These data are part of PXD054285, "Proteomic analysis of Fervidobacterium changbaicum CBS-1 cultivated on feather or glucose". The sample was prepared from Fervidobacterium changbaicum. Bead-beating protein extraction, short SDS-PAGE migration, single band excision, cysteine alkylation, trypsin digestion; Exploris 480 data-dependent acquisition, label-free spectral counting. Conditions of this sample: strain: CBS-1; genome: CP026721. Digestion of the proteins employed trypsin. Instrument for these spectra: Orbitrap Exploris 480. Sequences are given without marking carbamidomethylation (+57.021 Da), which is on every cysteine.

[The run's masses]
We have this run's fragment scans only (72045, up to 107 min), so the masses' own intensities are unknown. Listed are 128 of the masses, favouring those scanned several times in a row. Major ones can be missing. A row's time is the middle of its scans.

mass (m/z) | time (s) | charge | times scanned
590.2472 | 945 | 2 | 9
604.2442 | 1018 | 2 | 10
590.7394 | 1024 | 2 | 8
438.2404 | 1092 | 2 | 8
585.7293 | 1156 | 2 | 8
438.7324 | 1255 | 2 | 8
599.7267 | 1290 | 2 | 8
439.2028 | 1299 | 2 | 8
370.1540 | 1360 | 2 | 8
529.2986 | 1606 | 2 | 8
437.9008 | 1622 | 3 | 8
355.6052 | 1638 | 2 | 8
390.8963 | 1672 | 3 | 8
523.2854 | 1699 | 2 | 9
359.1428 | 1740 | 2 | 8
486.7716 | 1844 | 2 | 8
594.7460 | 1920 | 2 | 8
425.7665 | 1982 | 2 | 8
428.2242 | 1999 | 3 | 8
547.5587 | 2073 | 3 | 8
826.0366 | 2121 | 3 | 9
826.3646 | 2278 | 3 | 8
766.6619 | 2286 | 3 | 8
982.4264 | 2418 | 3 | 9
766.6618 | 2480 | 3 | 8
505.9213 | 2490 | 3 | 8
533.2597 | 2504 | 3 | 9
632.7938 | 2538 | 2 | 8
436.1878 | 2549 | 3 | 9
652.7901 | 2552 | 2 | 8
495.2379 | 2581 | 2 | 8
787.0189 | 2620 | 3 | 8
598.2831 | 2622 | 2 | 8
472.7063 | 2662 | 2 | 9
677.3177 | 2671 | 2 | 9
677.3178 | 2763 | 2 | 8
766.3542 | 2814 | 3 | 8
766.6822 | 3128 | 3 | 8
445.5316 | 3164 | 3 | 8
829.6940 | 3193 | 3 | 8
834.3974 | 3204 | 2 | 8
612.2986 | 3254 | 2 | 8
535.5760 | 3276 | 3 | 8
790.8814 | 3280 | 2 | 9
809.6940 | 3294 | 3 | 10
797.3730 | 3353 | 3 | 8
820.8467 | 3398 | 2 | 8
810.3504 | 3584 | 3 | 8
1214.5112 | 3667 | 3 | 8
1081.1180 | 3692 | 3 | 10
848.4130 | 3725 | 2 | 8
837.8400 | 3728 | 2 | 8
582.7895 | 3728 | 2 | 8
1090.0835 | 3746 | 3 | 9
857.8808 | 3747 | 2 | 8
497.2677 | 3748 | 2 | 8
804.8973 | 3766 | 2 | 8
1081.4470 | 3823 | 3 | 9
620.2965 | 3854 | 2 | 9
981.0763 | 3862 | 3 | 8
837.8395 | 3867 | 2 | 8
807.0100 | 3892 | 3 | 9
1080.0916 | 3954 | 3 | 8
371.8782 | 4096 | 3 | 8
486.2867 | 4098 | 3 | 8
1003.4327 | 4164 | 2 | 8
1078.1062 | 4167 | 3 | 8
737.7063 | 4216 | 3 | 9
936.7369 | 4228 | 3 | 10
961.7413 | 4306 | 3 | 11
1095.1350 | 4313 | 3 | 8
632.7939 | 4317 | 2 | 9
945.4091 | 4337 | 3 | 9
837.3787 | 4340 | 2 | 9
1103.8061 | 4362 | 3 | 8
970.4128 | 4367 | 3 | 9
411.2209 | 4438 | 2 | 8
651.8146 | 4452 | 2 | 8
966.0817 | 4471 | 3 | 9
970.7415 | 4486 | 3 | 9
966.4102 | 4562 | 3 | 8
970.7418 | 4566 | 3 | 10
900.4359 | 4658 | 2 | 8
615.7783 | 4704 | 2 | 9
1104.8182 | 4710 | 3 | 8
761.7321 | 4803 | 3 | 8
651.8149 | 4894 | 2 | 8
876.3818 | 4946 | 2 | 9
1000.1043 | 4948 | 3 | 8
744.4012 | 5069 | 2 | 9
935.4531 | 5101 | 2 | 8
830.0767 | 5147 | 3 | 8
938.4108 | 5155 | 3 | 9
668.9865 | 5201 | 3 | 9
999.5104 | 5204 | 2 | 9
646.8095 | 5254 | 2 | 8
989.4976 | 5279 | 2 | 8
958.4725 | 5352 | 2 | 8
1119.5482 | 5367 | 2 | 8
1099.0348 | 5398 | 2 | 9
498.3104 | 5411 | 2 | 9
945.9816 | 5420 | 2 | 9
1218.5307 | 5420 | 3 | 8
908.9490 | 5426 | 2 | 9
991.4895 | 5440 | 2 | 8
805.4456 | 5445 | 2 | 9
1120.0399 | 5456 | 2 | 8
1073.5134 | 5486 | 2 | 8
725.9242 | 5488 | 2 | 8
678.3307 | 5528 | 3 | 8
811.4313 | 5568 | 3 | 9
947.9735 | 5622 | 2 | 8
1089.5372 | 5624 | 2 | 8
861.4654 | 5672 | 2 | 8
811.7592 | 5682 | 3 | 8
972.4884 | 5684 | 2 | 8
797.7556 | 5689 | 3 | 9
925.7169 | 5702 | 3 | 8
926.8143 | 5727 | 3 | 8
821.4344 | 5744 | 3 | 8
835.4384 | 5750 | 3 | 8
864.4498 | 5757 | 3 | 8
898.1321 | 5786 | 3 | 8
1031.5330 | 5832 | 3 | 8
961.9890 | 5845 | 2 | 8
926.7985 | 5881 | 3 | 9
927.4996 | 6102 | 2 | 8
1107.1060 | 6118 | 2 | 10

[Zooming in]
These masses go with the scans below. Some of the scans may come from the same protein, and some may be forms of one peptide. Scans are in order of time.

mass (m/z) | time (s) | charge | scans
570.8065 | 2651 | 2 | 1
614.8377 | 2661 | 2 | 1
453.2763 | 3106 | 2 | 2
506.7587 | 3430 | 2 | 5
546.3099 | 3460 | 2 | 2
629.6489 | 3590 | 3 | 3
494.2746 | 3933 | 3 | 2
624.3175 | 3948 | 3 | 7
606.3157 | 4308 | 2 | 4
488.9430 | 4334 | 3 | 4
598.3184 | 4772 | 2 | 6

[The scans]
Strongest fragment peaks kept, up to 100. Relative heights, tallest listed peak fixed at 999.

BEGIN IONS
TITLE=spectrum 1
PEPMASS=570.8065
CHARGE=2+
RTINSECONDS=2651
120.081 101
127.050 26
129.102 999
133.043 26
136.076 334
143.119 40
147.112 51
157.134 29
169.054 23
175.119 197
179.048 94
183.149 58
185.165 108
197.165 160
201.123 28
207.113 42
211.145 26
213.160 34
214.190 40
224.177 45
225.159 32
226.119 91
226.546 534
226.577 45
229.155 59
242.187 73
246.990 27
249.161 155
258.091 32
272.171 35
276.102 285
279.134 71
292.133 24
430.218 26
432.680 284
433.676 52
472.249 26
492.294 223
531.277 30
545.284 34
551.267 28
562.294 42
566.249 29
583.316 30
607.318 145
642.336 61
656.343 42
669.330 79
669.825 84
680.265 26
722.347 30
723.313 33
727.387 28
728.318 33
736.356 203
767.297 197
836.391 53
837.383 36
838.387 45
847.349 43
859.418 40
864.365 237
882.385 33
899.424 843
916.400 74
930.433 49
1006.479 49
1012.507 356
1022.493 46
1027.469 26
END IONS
Peptide: KIYEDGFLR [99%]
From: M42 family peptidase (CBS1_04255, A0ABX5QRF8)
Labelled peaks:
ion	m/z
y1	175.119
y4	492.294
y5	607.318
y6	736.356
y7	899.424
y8	1012.507
b2	242.187
y7-NH3	882.385
b2-H2O	224.177
b2-NH3	225.159
b7-NH3	836.391
a2	214.190
prec-NH3 2+	562.294
immonium F	120.081
immonium Y	136.076

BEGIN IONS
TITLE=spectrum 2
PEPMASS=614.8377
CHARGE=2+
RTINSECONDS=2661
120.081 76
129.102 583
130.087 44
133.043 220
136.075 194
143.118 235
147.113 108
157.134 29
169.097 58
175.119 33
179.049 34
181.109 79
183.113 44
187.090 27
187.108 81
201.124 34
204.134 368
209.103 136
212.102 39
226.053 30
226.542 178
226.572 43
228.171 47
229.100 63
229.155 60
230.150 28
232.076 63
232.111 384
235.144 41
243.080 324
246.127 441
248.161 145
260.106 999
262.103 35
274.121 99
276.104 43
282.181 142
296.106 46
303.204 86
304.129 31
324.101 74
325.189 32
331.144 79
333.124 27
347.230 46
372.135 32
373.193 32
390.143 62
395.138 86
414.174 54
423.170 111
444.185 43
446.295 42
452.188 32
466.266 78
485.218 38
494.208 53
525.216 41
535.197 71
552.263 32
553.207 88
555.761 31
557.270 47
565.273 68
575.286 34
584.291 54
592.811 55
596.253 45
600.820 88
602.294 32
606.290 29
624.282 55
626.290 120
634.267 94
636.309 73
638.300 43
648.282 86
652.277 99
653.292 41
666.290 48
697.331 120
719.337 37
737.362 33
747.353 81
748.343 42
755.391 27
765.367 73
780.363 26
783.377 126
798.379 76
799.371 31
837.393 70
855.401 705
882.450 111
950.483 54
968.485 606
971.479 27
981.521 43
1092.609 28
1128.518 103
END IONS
Peptide: HADQIAFVVTK [90%]
From: M42 family peptidase (CBS1_04255, A0ABX5QRF8)
Labelled peaks:
ion	m/z
y1	147.113
y2	248.161
y3	347.230
y4	446.295
b2	209.103
b4	452.188
b5	565.273
b6	636.309
b7	783.377
b8	882.450
b9	981.521
y1-H2O	129.102
y1-NH3	130.087
y2-H2O	230.150
b7-H2O	765.367
a2	181.109
immonium F	120.081

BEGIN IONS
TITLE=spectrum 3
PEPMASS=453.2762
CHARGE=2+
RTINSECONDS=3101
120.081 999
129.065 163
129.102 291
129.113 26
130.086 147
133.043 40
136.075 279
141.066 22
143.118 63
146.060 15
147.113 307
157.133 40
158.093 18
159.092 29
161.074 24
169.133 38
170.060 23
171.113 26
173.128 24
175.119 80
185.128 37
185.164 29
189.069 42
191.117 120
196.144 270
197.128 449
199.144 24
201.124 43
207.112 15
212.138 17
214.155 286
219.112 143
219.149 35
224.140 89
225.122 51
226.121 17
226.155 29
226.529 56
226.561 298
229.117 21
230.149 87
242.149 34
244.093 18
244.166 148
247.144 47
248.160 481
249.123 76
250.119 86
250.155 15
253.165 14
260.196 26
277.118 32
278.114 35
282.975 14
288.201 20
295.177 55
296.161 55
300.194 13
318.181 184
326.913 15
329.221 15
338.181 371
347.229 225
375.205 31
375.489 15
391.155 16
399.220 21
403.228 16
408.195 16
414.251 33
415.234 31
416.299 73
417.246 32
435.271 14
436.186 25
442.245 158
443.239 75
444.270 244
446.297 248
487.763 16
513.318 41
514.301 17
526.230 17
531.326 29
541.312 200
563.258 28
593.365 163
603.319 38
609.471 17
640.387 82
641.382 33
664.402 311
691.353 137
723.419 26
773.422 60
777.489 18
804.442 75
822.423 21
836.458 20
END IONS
Against scan 2, the neutral mass is about 323.12 Da lighter. Recurring here: that scan's y1, y2, y3 and y4. Moved by the same mass: that scan's b5 to 242.149 (b2 here).
Peptide: QIAFVVTK [99%]
From: M42 family peptidase (CBS1_04255, A0ABX5QRF8)
Labelled peaks:
ion	m/z
y1	147.113
y2	248.160
y3	347.229
y4	446.297
y5	593.365
y6	664.402
y7	777.489
b2	242.149
y1-H2O	129.102
y1-NH3	130.086
y2-H2O	230.149
y3-H2O	329.221
b2-H2O	224.140
b2-NH3	225.122
b3-H2O	295.177
b3-NH3	296.161
b4-H2O	442.245
b5-H2O	541.312
b6-H2O	640.387
a2	214.155
prec-H2O 2+	444.270
internal IA-CO	157.133
internal VT-CO	173.128
internal IA	185.128
internal AF-CO	191.117
internal VV	199.144
internal VT	201.124
internal AF	219.112
internal FV-CO	219.149
internal FV	247.144
internal VVT	300.194
internal AFV	318.181
internal AFVV	417.246
immonium F	120.081

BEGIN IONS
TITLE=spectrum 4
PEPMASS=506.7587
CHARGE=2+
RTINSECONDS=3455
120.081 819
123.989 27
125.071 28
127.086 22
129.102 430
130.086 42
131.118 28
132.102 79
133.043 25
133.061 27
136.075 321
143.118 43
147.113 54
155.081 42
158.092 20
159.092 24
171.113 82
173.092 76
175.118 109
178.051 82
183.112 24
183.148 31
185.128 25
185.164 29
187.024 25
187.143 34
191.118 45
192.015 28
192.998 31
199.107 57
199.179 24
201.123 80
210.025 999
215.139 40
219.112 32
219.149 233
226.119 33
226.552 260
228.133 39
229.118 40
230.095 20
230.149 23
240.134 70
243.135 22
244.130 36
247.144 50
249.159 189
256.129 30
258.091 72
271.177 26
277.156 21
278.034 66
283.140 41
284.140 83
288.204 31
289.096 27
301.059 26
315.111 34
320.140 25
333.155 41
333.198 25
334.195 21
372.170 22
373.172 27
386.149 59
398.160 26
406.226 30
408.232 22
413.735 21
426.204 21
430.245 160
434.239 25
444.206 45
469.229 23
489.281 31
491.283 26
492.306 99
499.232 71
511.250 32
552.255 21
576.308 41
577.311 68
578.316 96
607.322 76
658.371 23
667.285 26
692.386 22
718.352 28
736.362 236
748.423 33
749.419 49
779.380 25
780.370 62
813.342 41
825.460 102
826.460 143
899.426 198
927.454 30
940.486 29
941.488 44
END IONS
Compared with scan 1, the neutral mass is about 128.10 Da lighter. Recurring here: scan 1's y1, y5, y6 and y7.
Peptide: IYEDGFLR [95%]
From: M42 family peptidase (CBS1_04255, A0ABX5QRF8)
Labelled peaks:
ion	m/z
y1	175.118
y2	288.204
y5	607.322
y6	736.362
y7	899.426
b2	277.156
y1-NH3	158.092
y2-NH3	271.177
y6-H2O	718.352
a2	249.159
immonium F	120.081
immonium Y	136.075

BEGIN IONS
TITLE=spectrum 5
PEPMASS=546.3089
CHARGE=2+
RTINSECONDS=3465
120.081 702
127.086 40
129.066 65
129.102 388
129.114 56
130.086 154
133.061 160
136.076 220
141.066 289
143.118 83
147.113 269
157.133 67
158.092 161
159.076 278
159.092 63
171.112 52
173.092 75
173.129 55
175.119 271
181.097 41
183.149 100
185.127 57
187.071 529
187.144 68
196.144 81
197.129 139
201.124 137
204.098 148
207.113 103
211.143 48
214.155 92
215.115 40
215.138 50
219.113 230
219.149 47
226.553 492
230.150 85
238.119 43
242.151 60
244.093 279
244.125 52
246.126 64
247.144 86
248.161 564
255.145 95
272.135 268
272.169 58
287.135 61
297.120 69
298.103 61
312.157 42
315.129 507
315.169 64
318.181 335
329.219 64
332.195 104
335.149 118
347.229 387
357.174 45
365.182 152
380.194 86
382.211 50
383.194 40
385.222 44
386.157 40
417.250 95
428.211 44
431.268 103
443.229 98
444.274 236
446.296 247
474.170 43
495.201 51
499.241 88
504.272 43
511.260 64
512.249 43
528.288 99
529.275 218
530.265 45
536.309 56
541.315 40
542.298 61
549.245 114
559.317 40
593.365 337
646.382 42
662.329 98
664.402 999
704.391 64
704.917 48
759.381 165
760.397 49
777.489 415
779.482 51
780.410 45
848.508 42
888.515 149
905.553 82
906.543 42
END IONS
Compared with scan 2, this peptide measures about 137.06 Da lighter. The peaks in common include that scan's y1, y2, y3 and y4. Shifted by that mass: that scan's b4 to 315.129 (b3 here), b5 to 428.211 (b4 here).
Peptide: ADQIAFVVTK [99%]
From: M42 family peptidase (CBS1_04255, A0ABX5QRF8)
Labelled peaks:
ion	m/z
y1	147.113
y2	248.161
y3	347.229
y4	446.296
y5	593.365
y6	664.402
y7	777.489
y8	905.553
b2	187.071
b3	315.129
b4	428.211
y1-H2O	129.102
y1-NH3	130.086
y2-H2O	230.150
y3-H2O	329.219
y8-NH3	888.515
y8-H2O 2+	444.274
b3-H2O	297.120
b3-NH3	298.103
a2	159.076
a3	287.135
internal IA-CO	157.133
internal VT-CO	173.129
internal IA	185.127
internal VT	201.124
internal QI-CO	214.155
internal AF	219.113
internal FV-CO	219.149
internal QI	242.151
internal DQ	244.093
internal FV	247.144
internal AFV	318.181
internal IAF	332.195
internal DQI	357.174
internal AFVV	417.250
internal IAFV	431.268
immonium F	120.081

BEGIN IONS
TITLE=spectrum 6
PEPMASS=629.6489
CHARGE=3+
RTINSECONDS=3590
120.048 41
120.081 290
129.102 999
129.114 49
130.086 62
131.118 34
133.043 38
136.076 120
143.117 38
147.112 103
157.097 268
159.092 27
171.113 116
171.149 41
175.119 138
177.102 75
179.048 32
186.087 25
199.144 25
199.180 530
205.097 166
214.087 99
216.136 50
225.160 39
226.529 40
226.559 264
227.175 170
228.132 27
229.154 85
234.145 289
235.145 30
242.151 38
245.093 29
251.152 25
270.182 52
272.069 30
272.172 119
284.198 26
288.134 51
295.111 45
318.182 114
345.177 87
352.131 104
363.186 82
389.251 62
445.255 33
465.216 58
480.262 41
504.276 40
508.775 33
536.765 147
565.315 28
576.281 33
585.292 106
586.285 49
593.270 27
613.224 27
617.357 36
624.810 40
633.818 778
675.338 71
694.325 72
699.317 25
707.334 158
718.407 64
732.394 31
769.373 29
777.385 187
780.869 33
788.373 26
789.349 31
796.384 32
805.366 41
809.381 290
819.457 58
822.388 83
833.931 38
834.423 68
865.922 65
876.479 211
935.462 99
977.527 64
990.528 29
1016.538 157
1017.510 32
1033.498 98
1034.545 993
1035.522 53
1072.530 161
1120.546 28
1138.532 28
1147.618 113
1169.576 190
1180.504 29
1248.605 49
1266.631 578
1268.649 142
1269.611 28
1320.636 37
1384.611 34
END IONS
Peptide: GVIGFM[Oxidation]PPHLQTTEESK [99%]
From: M42 family peptidase (CBS1_04255, A0ABX5QRF8)
Labelled peaks:
ion	m/z
y1	147.112
y2	234.145
y3	363.186
y5	593.270
y6	694.325
y7	822.388
y8	935.462
y9	1072.530
y9 2+	536.765
y10	1169.576
y10 2+	585.292
y11	1266.631
y11 2+	633.818
y12 2+	707.334
y13 2+	780.869
y14 2+	809.381
y15 2+	865.922
b2	157.097
b3	270.182
y1-NH3	130.086
y2-H2O	216.136
y3-H2O	345.177
y5-H2O 2+	288.134
y10-H2O 2+	576.281
y11-H2O	1248.605
y11-H2O 2+	624.810
y12-CH4SO 2+	675.338
y14-CH4SO 2+	777.385
a2	129.102
internal IG-CO	143.117
internal IG	171.113
internal GF-CO	177.102
internal GF	205.097
internal LQ	242.151
internal M[Oxidation]P	245.093
internal FM[Oxidation]	295.111
internal IGF	318.182
internal GFM[Oxidation]	352.131
internal PPHL	445.255
internal IGFM[Oxidation]	465.216
immonium F	120.081

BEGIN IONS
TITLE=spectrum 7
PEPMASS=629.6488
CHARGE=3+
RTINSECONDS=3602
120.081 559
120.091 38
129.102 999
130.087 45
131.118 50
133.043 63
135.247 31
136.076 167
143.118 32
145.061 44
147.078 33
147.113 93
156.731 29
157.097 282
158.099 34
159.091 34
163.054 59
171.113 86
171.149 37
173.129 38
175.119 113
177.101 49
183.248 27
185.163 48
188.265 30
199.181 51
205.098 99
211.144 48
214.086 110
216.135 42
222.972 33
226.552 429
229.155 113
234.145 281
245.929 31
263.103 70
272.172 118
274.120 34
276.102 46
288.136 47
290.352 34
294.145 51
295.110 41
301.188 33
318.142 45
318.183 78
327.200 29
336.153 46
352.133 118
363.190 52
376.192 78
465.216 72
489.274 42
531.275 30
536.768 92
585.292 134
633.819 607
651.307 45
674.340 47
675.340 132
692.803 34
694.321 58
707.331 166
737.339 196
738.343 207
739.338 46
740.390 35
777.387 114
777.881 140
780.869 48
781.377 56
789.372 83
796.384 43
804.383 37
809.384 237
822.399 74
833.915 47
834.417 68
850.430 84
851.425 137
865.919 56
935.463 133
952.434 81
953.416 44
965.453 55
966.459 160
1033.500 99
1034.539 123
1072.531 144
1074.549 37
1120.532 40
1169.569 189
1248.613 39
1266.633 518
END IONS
The same precursor as scan 6 and at about the same time. The peaks in common include scan 6's y10, y10 2+, y11, y11 2+, y12 2+, y13 2+, y14 2+ and y15 2+.
Peptide: GVIGFM[Oxidation]PPHLQTTEESK [99%]
From: M42 family peptidase (CBS1_04255, A0ABX5QRF8)
Labelled peaks:
ion	m/z
y1	147.113
y2	234.145
y3	363.190
y6	694.321
y7	822.399
y8	935.463
y9	1072.531
y9 2+	536.768
y10	1169.569
y10 2+	585.292
y11	1266.633
y11 2+	633.819
y12 2+	707.331
y13 2+	780.869
y14 2+	809.384
y15 2+	865.919
b2	157.097
b4	327.200
y1-NH3	130.087
y2-H2O	216.135
y5-H2O 2+	288.136
y7-H2O	804.383
y11-H2O	1248.613
y12-CH4SO 2+	675.340
y14-CH4SO 2+	777.387
a2	129.102
internal IG-CO	143.118
internal IG	171.113
internal GF-CO	177.101
internal GF	205.098
internal FM[Oxidation]	295.110
internal IGF	318.183
internal GFM[Oxidation]	352.133
internal IGFM[Oxidation]	465.216
immonium F	120.081
b2 iso1	158.099
y14-CH4SO 2+ iso1	777.881
y13 2+ iso1	781.377

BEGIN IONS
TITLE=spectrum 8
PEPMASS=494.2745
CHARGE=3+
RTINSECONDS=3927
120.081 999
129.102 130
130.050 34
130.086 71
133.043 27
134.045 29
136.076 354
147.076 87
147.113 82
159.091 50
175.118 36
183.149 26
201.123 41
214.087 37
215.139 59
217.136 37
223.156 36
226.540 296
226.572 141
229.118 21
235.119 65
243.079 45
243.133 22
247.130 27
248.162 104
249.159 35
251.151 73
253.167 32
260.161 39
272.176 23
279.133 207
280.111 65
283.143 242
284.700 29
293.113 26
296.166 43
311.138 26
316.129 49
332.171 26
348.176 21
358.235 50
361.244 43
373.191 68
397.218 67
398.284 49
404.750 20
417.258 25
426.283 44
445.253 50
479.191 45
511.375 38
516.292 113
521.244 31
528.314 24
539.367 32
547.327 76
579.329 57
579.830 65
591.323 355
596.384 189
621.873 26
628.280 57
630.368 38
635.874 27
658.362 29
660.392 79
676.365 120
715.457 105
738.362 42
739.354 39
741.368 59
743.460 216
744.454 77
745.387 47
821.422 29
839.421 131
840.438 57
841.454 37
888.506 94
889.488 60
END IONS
Peptide: LRGVIGFM[Oxidation]PPHLQ [99%]
From: M42 family peptidase (CBS1_04255, A0ABX5QRF8)
Labelled peaks:
ion	m/z
y1	147.076
y2	260.161
y3	397.218
y5	591.323
y5 2+	296.166
y6	738.362
b4	426.283
b5	539.367
b6	596.384
b7	743.460
y1-NH3	130.050
y2-NH3	243.133
b2-NH3	253.167
a4	398.284
a5	511.375
a7	715.457
internal PPH	332.171
internal PPHL	445.253
immonium F	120.081

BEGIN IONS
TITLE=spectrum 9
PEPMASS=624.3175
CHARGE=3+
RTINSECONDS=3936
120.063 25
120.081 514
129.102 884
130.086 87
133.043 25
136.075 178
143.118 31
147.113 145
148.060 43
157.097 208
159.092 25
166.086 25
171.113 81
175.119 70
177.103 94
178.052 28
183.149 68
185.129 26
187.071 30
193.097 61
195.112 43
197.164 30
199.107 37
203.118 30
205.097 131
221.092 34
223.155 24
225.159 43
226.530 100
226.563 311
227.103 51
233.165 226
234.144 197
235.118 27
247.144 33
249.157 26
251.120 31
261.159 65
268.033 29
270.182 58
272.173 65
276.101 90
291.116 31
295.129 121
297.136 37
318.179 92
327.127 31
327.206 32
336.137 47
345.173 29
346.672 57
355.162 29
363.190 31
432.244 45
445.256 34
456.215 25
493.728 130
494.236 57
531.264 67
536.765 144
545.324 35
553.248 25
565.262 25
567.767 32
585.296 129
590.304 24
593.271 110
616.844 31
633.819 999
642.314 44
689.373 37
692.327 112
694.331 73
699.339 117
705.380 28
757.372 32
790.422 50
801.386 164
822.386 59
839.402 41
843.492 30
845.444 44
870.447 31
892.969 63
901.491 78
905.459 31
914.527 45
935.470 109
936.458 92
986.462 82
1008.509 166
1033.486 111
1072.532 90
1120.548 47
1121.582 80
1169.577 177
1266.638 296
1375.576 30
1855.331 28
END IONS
Relative to scan 7, the neutral mass is about 15.99 Da lighter. Shared peaks include that scan's y7, y8, y9, y9 2+, y10, y10 2+, y11 and y11 2+. Shifted by that mass, divided by the ion's charge: scan 7's y12 2+ to 699.339, y14 2+ to 801.386.
Peptide: GVIGFMPPHLQTTEESK [99%]
From: M42 family peptidase (CBS1_04255, A0ABX5QRF8)
Labelled peaks:
ion	m/z
y1	147.113
y2	234.144
y3	363.190
y5	593.271
y6	694.331
y7	822.386
y8	935.470
y9	1072.532
y9 2+	536.765
y10	1169.577
y10 2+	585.296
y11	1266.638
y11 2+	633.819
y12 2+	699.339
y14 2+	801.386
b2	157.097
b3	270.182
b4	327.206
y1-NH3	130.086
y3-H2O	345.173
a2	129.102
internal IG-CO	143.118
internal IG	171.113
internal GF-CO	177.103
internal PP	195.112
internal GF	205.097
internal PH	235.118
internal IGF	318.179
internal GFM	336.137
internal PPHL	445.256
immonium F	120.081

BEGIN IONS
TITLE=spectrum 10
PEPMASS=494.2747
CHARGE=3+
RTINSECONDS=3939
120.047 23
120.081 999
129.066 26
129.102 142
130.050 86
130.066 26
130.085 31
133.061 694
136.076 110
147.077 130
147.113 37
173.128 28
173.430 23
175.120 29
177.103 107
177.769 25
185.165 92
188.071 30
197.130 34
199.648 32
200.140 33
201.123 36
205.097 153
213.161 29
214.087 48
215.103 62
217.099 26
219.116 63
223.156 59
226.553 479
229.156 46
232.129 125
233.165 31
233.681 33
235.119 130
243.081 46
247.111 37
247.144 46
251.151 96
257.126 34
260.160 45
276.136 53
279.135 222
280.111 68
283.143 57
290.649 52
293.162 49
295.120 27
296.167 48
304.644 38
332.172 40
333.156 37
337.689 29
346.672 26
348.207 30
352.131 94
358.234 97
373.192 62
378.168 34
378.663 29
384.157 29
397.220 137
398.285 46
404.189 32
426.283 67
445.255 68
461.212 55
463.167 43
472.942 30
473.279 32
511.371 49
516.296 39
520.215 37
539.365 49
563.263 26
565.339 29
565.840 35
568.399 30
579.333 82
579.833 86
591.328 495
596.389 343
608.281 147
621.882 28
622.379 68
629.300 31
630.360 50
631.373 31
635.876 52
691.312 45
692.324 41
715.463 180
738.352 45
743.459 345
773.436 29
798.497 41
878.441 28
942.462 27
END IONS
Same precursor as scan 8 and at about the same time. Shared peaks include that scan's b6, b7, y1, y2, y3, y5, y5 2+ and y6.
Peptide: LRGVIGFM[Oxidation]PPHLQ [99%]
From: M42 family peptidase (CBS1_04255, A0ABX5QRF8)
Labelled peaks:
ion	m/z
y1	147.077
y2	260.160
y3	397.220
y5	591.328
y5 2+	296.167
y6	738.352
y8	942.462
b4	426.283
b5	539.365
b6	596.389
b7	743.459
y1-H2O	129.066
y1-NH3	130.050
a4	398.285
a5	511.371
a7	715.463
prec-CH4SO 3+	472.942
internal PPH	332.172
internal GFM[Oxidation]	352.131
internal PPHL	445.255
immonium F	120.081
prec-CH4SO 3+ iso1	473.279

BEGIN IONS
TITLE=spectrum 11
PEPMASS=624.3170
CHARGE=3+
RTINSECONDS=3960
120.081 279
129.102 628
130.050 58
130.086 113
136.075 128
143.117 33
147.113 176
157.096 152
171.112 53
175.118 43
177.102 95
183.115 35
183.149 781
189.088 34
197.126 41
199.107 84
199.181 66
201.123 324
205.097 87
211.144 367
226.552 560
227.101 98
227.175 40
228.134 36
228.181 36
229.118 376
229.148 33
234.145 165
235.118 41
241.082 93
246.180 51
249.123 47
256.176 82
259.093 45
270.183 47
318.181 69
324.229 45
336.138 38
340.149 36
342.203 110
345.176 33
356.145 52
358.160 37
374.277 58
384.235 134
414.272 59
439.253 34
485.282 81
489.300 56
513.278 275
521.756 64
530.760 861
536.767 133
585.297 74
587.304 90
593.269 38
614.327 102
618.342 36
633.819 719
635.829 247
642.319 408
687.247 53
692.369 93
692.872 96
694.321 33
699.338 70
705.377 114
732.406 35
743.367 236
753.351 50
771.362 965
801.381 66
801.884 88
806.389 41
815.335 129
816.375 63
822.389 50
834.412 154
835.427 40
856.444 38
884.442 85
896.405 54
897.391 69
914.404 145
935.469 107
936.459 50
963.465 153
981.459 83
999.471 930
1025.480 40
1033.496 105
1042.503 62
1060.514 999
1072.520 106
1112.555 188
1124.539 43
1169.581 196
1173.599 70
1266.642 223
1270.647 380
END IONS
Same precursor as scan 9 and at about the same time. Recurring here: that scan's y9, y9 2+, y10, y10 2+, y11, y11 2+, y12 2+ and y14 2+.
Peptide: GVIGFMPPHLQTTEESK [99%]
From: M42 family peptidase (CBS1_04255, A0ABX5QRF8)
Labelled peaks:
ion	m/z
y1	147.113
y2	234.145
y5	593.269
y6	694.321
y7	822.389
y8	935.469
y9	1072.520
y9 2+	536.767
y10	1169.581
y10 2+	585.297
y11	1266.642
y11 2+	633.819
y12 2+	699.338
y14 2+	801.381
b2	157.096
b3	270.183
b9	936.459
y1-NH3	130.086
y3-H2O	345.176
b6-H2O	587.304
a2	129.102
internal IGF	318.181
internal GFM	336.138
immonium F	120.081
y14 2+ iso1	801.884

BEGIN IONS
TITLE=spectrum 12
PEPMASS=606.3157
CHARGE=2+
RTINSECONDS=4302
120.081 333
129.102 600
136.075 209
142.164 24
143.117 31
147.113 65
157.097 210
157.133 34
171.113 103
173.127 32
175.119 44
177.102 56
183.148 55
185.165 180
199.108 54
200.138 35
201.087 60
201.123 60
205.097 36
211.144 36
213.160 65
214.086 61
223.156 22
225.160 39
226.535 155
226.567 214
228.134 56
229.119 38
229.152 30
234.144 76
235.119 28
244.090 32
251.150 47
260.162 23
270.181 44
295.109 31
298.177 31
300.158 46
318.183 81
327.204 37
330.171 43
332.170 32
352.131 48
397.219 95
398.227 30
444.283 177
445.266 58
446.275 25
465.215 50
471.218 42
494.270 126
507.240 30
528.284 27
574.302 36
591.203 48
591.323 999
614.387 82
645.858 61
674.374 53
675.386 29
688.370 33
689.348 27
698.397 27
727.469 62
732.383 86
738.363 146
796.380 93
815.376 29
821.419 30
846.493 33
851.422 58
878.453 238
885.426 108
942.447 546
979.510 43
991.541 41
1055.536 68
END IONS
Compared with scan 8, this peptide measures about 269.18 Da lighter. Recurring here: that scan's y2, y3, y5 and y6. Shifted by that mass: scan 8's b4 to 157.097 (b2 here), b5 to 270.181 (b3 here), b6 to 327.204 (b4 here).
Peptide: GVIGFM[Oxidation]PPHLQ [99%]
From: M42 family peptidase (CBS1_04255, A0ABX5QRF8)
Labelled peaks:
ion	m/z
y2	260.162
y3	397.219
y4	494.270
y5	591.323
y6	738.363
y7	885.426
y8	942.447
y9	1055.536
b2	157.097
b3	270.181
b4	327.204
y5-NH3	574.302
y8-CH4SO	878.453
a2	129.102
internal IG-CO	143.117
internal IG	171.113
internal GF-CO	177.102
internal VI-CO	185.165
internal GF	205.097
internal VI	213.160
internal HL-CO	223.156
internal PH	235.119
internal HL	251.150
internal FM[Oxidation]	295.109
internal IGF	318.183
internal PPH	332.170
internal GFM[Oxidation]	352.131
internal IGFM[Oxidation]	465.215
immonium F	120.081

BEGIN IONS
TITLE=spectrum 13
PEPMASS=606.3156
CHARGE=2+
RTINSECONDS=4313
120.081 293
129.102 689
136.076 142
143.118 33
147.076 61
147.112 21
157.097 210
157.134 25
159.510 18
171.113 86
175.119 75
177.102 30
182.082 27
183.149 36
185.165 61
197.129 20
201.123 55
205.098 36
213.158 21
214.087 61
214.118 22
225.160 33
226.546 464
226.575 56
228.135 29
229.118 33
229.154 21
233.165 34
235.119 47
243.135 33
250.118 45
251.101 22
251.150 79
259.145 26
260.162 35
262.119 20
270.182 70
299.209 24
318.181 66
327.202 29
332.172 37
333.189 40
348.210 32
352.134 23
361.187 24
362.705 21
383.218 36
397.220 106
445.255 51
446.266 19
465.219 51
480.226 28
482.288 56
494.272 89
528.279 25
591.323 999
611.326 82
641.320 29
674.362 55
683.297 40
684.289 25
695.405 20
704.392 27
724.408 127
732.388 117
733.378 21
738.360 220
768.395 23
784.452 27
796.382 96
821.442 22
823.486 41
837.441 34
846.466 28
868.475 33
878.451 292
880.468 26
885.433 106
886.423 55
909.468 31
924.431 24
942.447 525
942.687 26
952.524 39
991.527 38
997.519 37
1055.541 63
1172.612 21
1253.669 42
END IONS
The same precursor as scan 12 and at about the same time. Recurring here: that scan's y2, y3, y4, y5, y6, y7, y8 and y9.
Peptide: GVIGFM[Oxidation]PPHLQ [99%]
From: M42 family peptidase (CBS1_04255, A0ABX5QRF8)
Labelled peaks:
ion	m/z
y1	147.076
y2	260.162
y3	397.220
y4	494.272
y5	591.323
y6	738.360
y7	885.433
y8	942.447
y9	1055.541
y9 2+	528.279
b2	157.097
b3	270.182
b4	327.202
y2-NH3	243.135
y6-CH4SO	674.362
y8-CH4SO	878.451
a2	129.102
a4	299.209
internal IG-CO	143.118
internal IG	171.113
internal GF-CO	177.102
internal VI-CO	185.165
internal GF	205.098
internal VI	213.158
internal PH	235.119
internal HL	251.150
internal IGF	318.181
internal PPH	332.172
internal GFM[Oxidation]	352.134
internal PPHL	445.255
internal IGFM[Oxidation]	465.219
immonium F	120.081

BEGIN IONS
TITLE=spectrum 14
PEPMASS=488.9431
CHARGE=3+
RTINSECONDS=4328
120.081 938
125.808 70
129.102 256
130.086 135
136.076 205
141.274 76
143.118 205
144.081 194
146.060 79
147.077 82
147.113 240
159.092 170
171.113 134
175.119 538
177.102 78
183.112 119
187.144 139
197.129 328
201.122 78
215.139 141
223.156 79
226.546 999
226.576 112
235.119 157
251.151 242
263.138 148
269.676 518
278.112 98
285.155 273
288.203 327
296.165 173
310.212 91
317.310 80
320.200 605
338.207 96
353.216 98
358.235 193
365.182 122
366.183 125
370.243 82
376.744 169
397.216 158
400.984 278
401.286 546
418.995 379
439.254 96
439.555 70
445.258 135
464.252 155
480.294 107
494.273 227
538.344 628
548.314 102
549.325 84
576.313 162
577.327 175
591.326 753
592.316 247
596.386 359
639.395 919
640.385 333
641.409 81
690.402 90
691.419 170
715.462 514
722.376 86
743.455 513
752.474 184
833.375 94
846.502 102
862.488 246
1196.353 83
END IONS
Compared with scan 8, the neutral mass is about 15.99 Da lighter. The peaks in common include that scan's b6, b7, y1, y3, y5 and y5 2+. Shifted by that mass: scan 8's y6 to 722.376.
Peptide: LRGVIGFMPPHLQ [99%]
From: M42 family peptidase (CBS1_04255, A0ABX5QRF8)
Labelled peaks:
ion	m/z
y1	147.077
y3	397.216
y4	494.273
y5	591.326
y5 2+	296.165
y6	722.376
b6	596.386
b7	743.455
a7	715.462
immonium F	120.081

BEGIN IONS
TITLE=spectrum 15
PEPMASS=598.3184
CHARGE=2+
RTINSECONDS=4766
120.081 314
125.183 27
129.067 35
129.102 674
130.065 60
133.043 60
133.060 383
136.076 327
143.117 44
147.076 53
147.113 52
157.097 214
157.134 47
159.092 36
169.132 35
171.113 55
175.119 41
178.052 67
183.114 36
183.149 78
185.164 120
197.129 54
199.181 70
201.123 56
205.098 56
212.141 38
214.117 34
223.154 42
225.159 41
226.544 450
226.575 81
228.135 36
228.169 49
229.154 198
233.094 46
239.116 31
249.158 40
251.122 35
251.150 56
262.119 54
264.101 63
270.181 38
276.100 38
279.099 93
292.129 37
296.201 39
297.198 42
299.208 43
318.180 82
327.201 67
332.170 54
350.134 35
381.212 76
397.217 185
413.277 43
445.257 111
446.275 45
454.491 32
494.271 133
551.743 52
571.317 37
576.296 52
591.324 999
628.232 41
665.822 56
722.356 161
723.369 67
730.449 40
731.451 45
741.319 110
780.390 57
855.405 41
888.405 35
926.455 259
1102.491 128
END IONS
Compared with scan 13, the neutral mass is about 15.99 Da lighter. The peaks in common include scan 13's b2, b3, b4, y1, y3, y4 and y5. Moved by the same mass: scan 13's y6 to 722.356, y8 to 926.455.
Peptide: GVIGFMPPHLQ [99%]
From: M42 family peptidase (CBS1_04255, A0ABX5QRF8)
Labelled peaks:
ion	m/z
y1	147.076
y3	397.217
y4	494.271
y5	591.324
y6	722.356
y8	926.455
b2	157.097
b3	270.181
b4	327.201
y1-H2O	129.067
a2	129.102
a4	299.208
internal IG-CO	143.117
internal IG	171.113
internal GF	205.098
internal HL-CO	223.154
internal HL	251.150
internal IGF	318.180
internal PPH	332.170
internal PPHL	445.257
immonium F	120.081

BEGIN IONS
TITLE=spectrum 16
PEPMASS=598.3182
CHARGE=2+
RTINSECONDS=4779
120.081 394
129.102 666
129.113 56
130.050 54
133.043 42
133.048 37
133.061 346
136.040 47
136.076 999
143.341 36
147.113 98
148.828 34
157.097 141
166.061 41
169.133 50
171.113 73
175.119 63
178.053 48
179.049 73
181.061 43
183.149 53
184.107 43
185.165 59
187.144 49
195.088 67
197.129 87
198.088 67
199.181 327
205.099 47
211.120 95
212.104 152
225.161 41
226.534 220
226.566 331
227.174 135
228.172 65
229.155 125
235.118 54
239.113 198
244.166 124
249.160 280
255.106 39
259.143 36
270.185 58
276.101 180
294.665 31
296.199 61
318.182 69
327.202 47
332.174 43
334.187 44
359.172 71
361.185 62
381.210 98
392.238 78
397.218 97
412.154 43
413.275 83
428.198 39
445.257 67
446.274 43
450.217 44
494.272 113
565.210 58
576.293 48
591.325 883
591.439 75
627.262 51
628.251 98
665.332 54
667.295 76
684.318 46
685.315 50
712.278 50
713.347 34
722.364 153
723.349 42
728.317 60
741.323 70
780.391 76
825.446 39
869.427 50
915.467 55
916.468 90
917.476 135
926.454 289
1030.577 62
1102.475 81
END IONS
The same precursor as scan 15 and at about the same time. Recurring here: scan 15's b2, b4, y3, y4, y5, y6 and y8.
Peptide: GVIGFMPPHLQ [99%]
From: M42 family peptidase (CBS1_04255, A0ABX5QRF8)
Labelled peaks:
ion	m/z
y3	397.218
y4	494.272
y5	591.325
y6	722.364
y7	869.427
y8	926.454
b2	157.097
b4	327.202
y1-NH3	130.050
a2	129.102
internal IGF	318.182
internal PPH	332.174
internal PPHL	445.257
immonium F	120.081

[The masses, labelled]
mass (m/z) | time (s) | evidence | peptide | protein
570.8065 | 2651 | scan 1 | KIYEDGFLR | M42 family peptidase (A0ABX5QRF8)
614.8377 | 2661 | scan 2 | HADQIAFVVTK | M42 family peptidase (A0ABX5QRF8)
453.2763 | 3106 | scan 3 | QIAFVVTK | M42 family peptidase (A0ABX5QRF8)
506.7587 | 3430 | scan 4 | IYEDGFLR | M42 family peptidase (A0ABX5QRF8)
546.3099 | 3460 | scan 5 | ADQIAFVVTK | M42 family peptidase (A0ABX5QRF8)
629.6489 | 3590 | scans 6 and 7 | GVIGFM[Oxidation]PPHLQTTEESK | M42 family peptidase (A0ABX5QRF8)
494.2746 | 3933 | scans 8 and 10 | LRGVIGFM[Oxidation]PPHLQ | M42 family peptidase (A0ABX5QRF8)
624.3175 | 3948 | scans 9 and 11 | GVIGFMPPHLQTTEESK | M42 family peptidase (A0ABX5QRF8)
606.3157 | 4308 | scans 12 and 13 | GVIGFM[Oxidation]PPHLQ | M42 family peptidase (A0ABX5QRF8)
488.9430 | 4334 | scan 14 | LRGVIGFMPPHLQ | M42 family peptidase (A0ABX5QRF8)
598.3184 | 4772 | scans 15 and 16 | GVIGFMPPHLQ | M42 family peptidase (A0ABX5QRF8)

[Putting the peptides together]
- Scans 1, 2, 3, 4, 5, 6, 7, 8, 9, 10, 11, 12, 13, 14, 15 and 16: 8 peptides of M42 family peptidase (CBS1_04255, A0ABX5QRF8). These scans cover residues 69-87 and 113-131 of its 359 residues.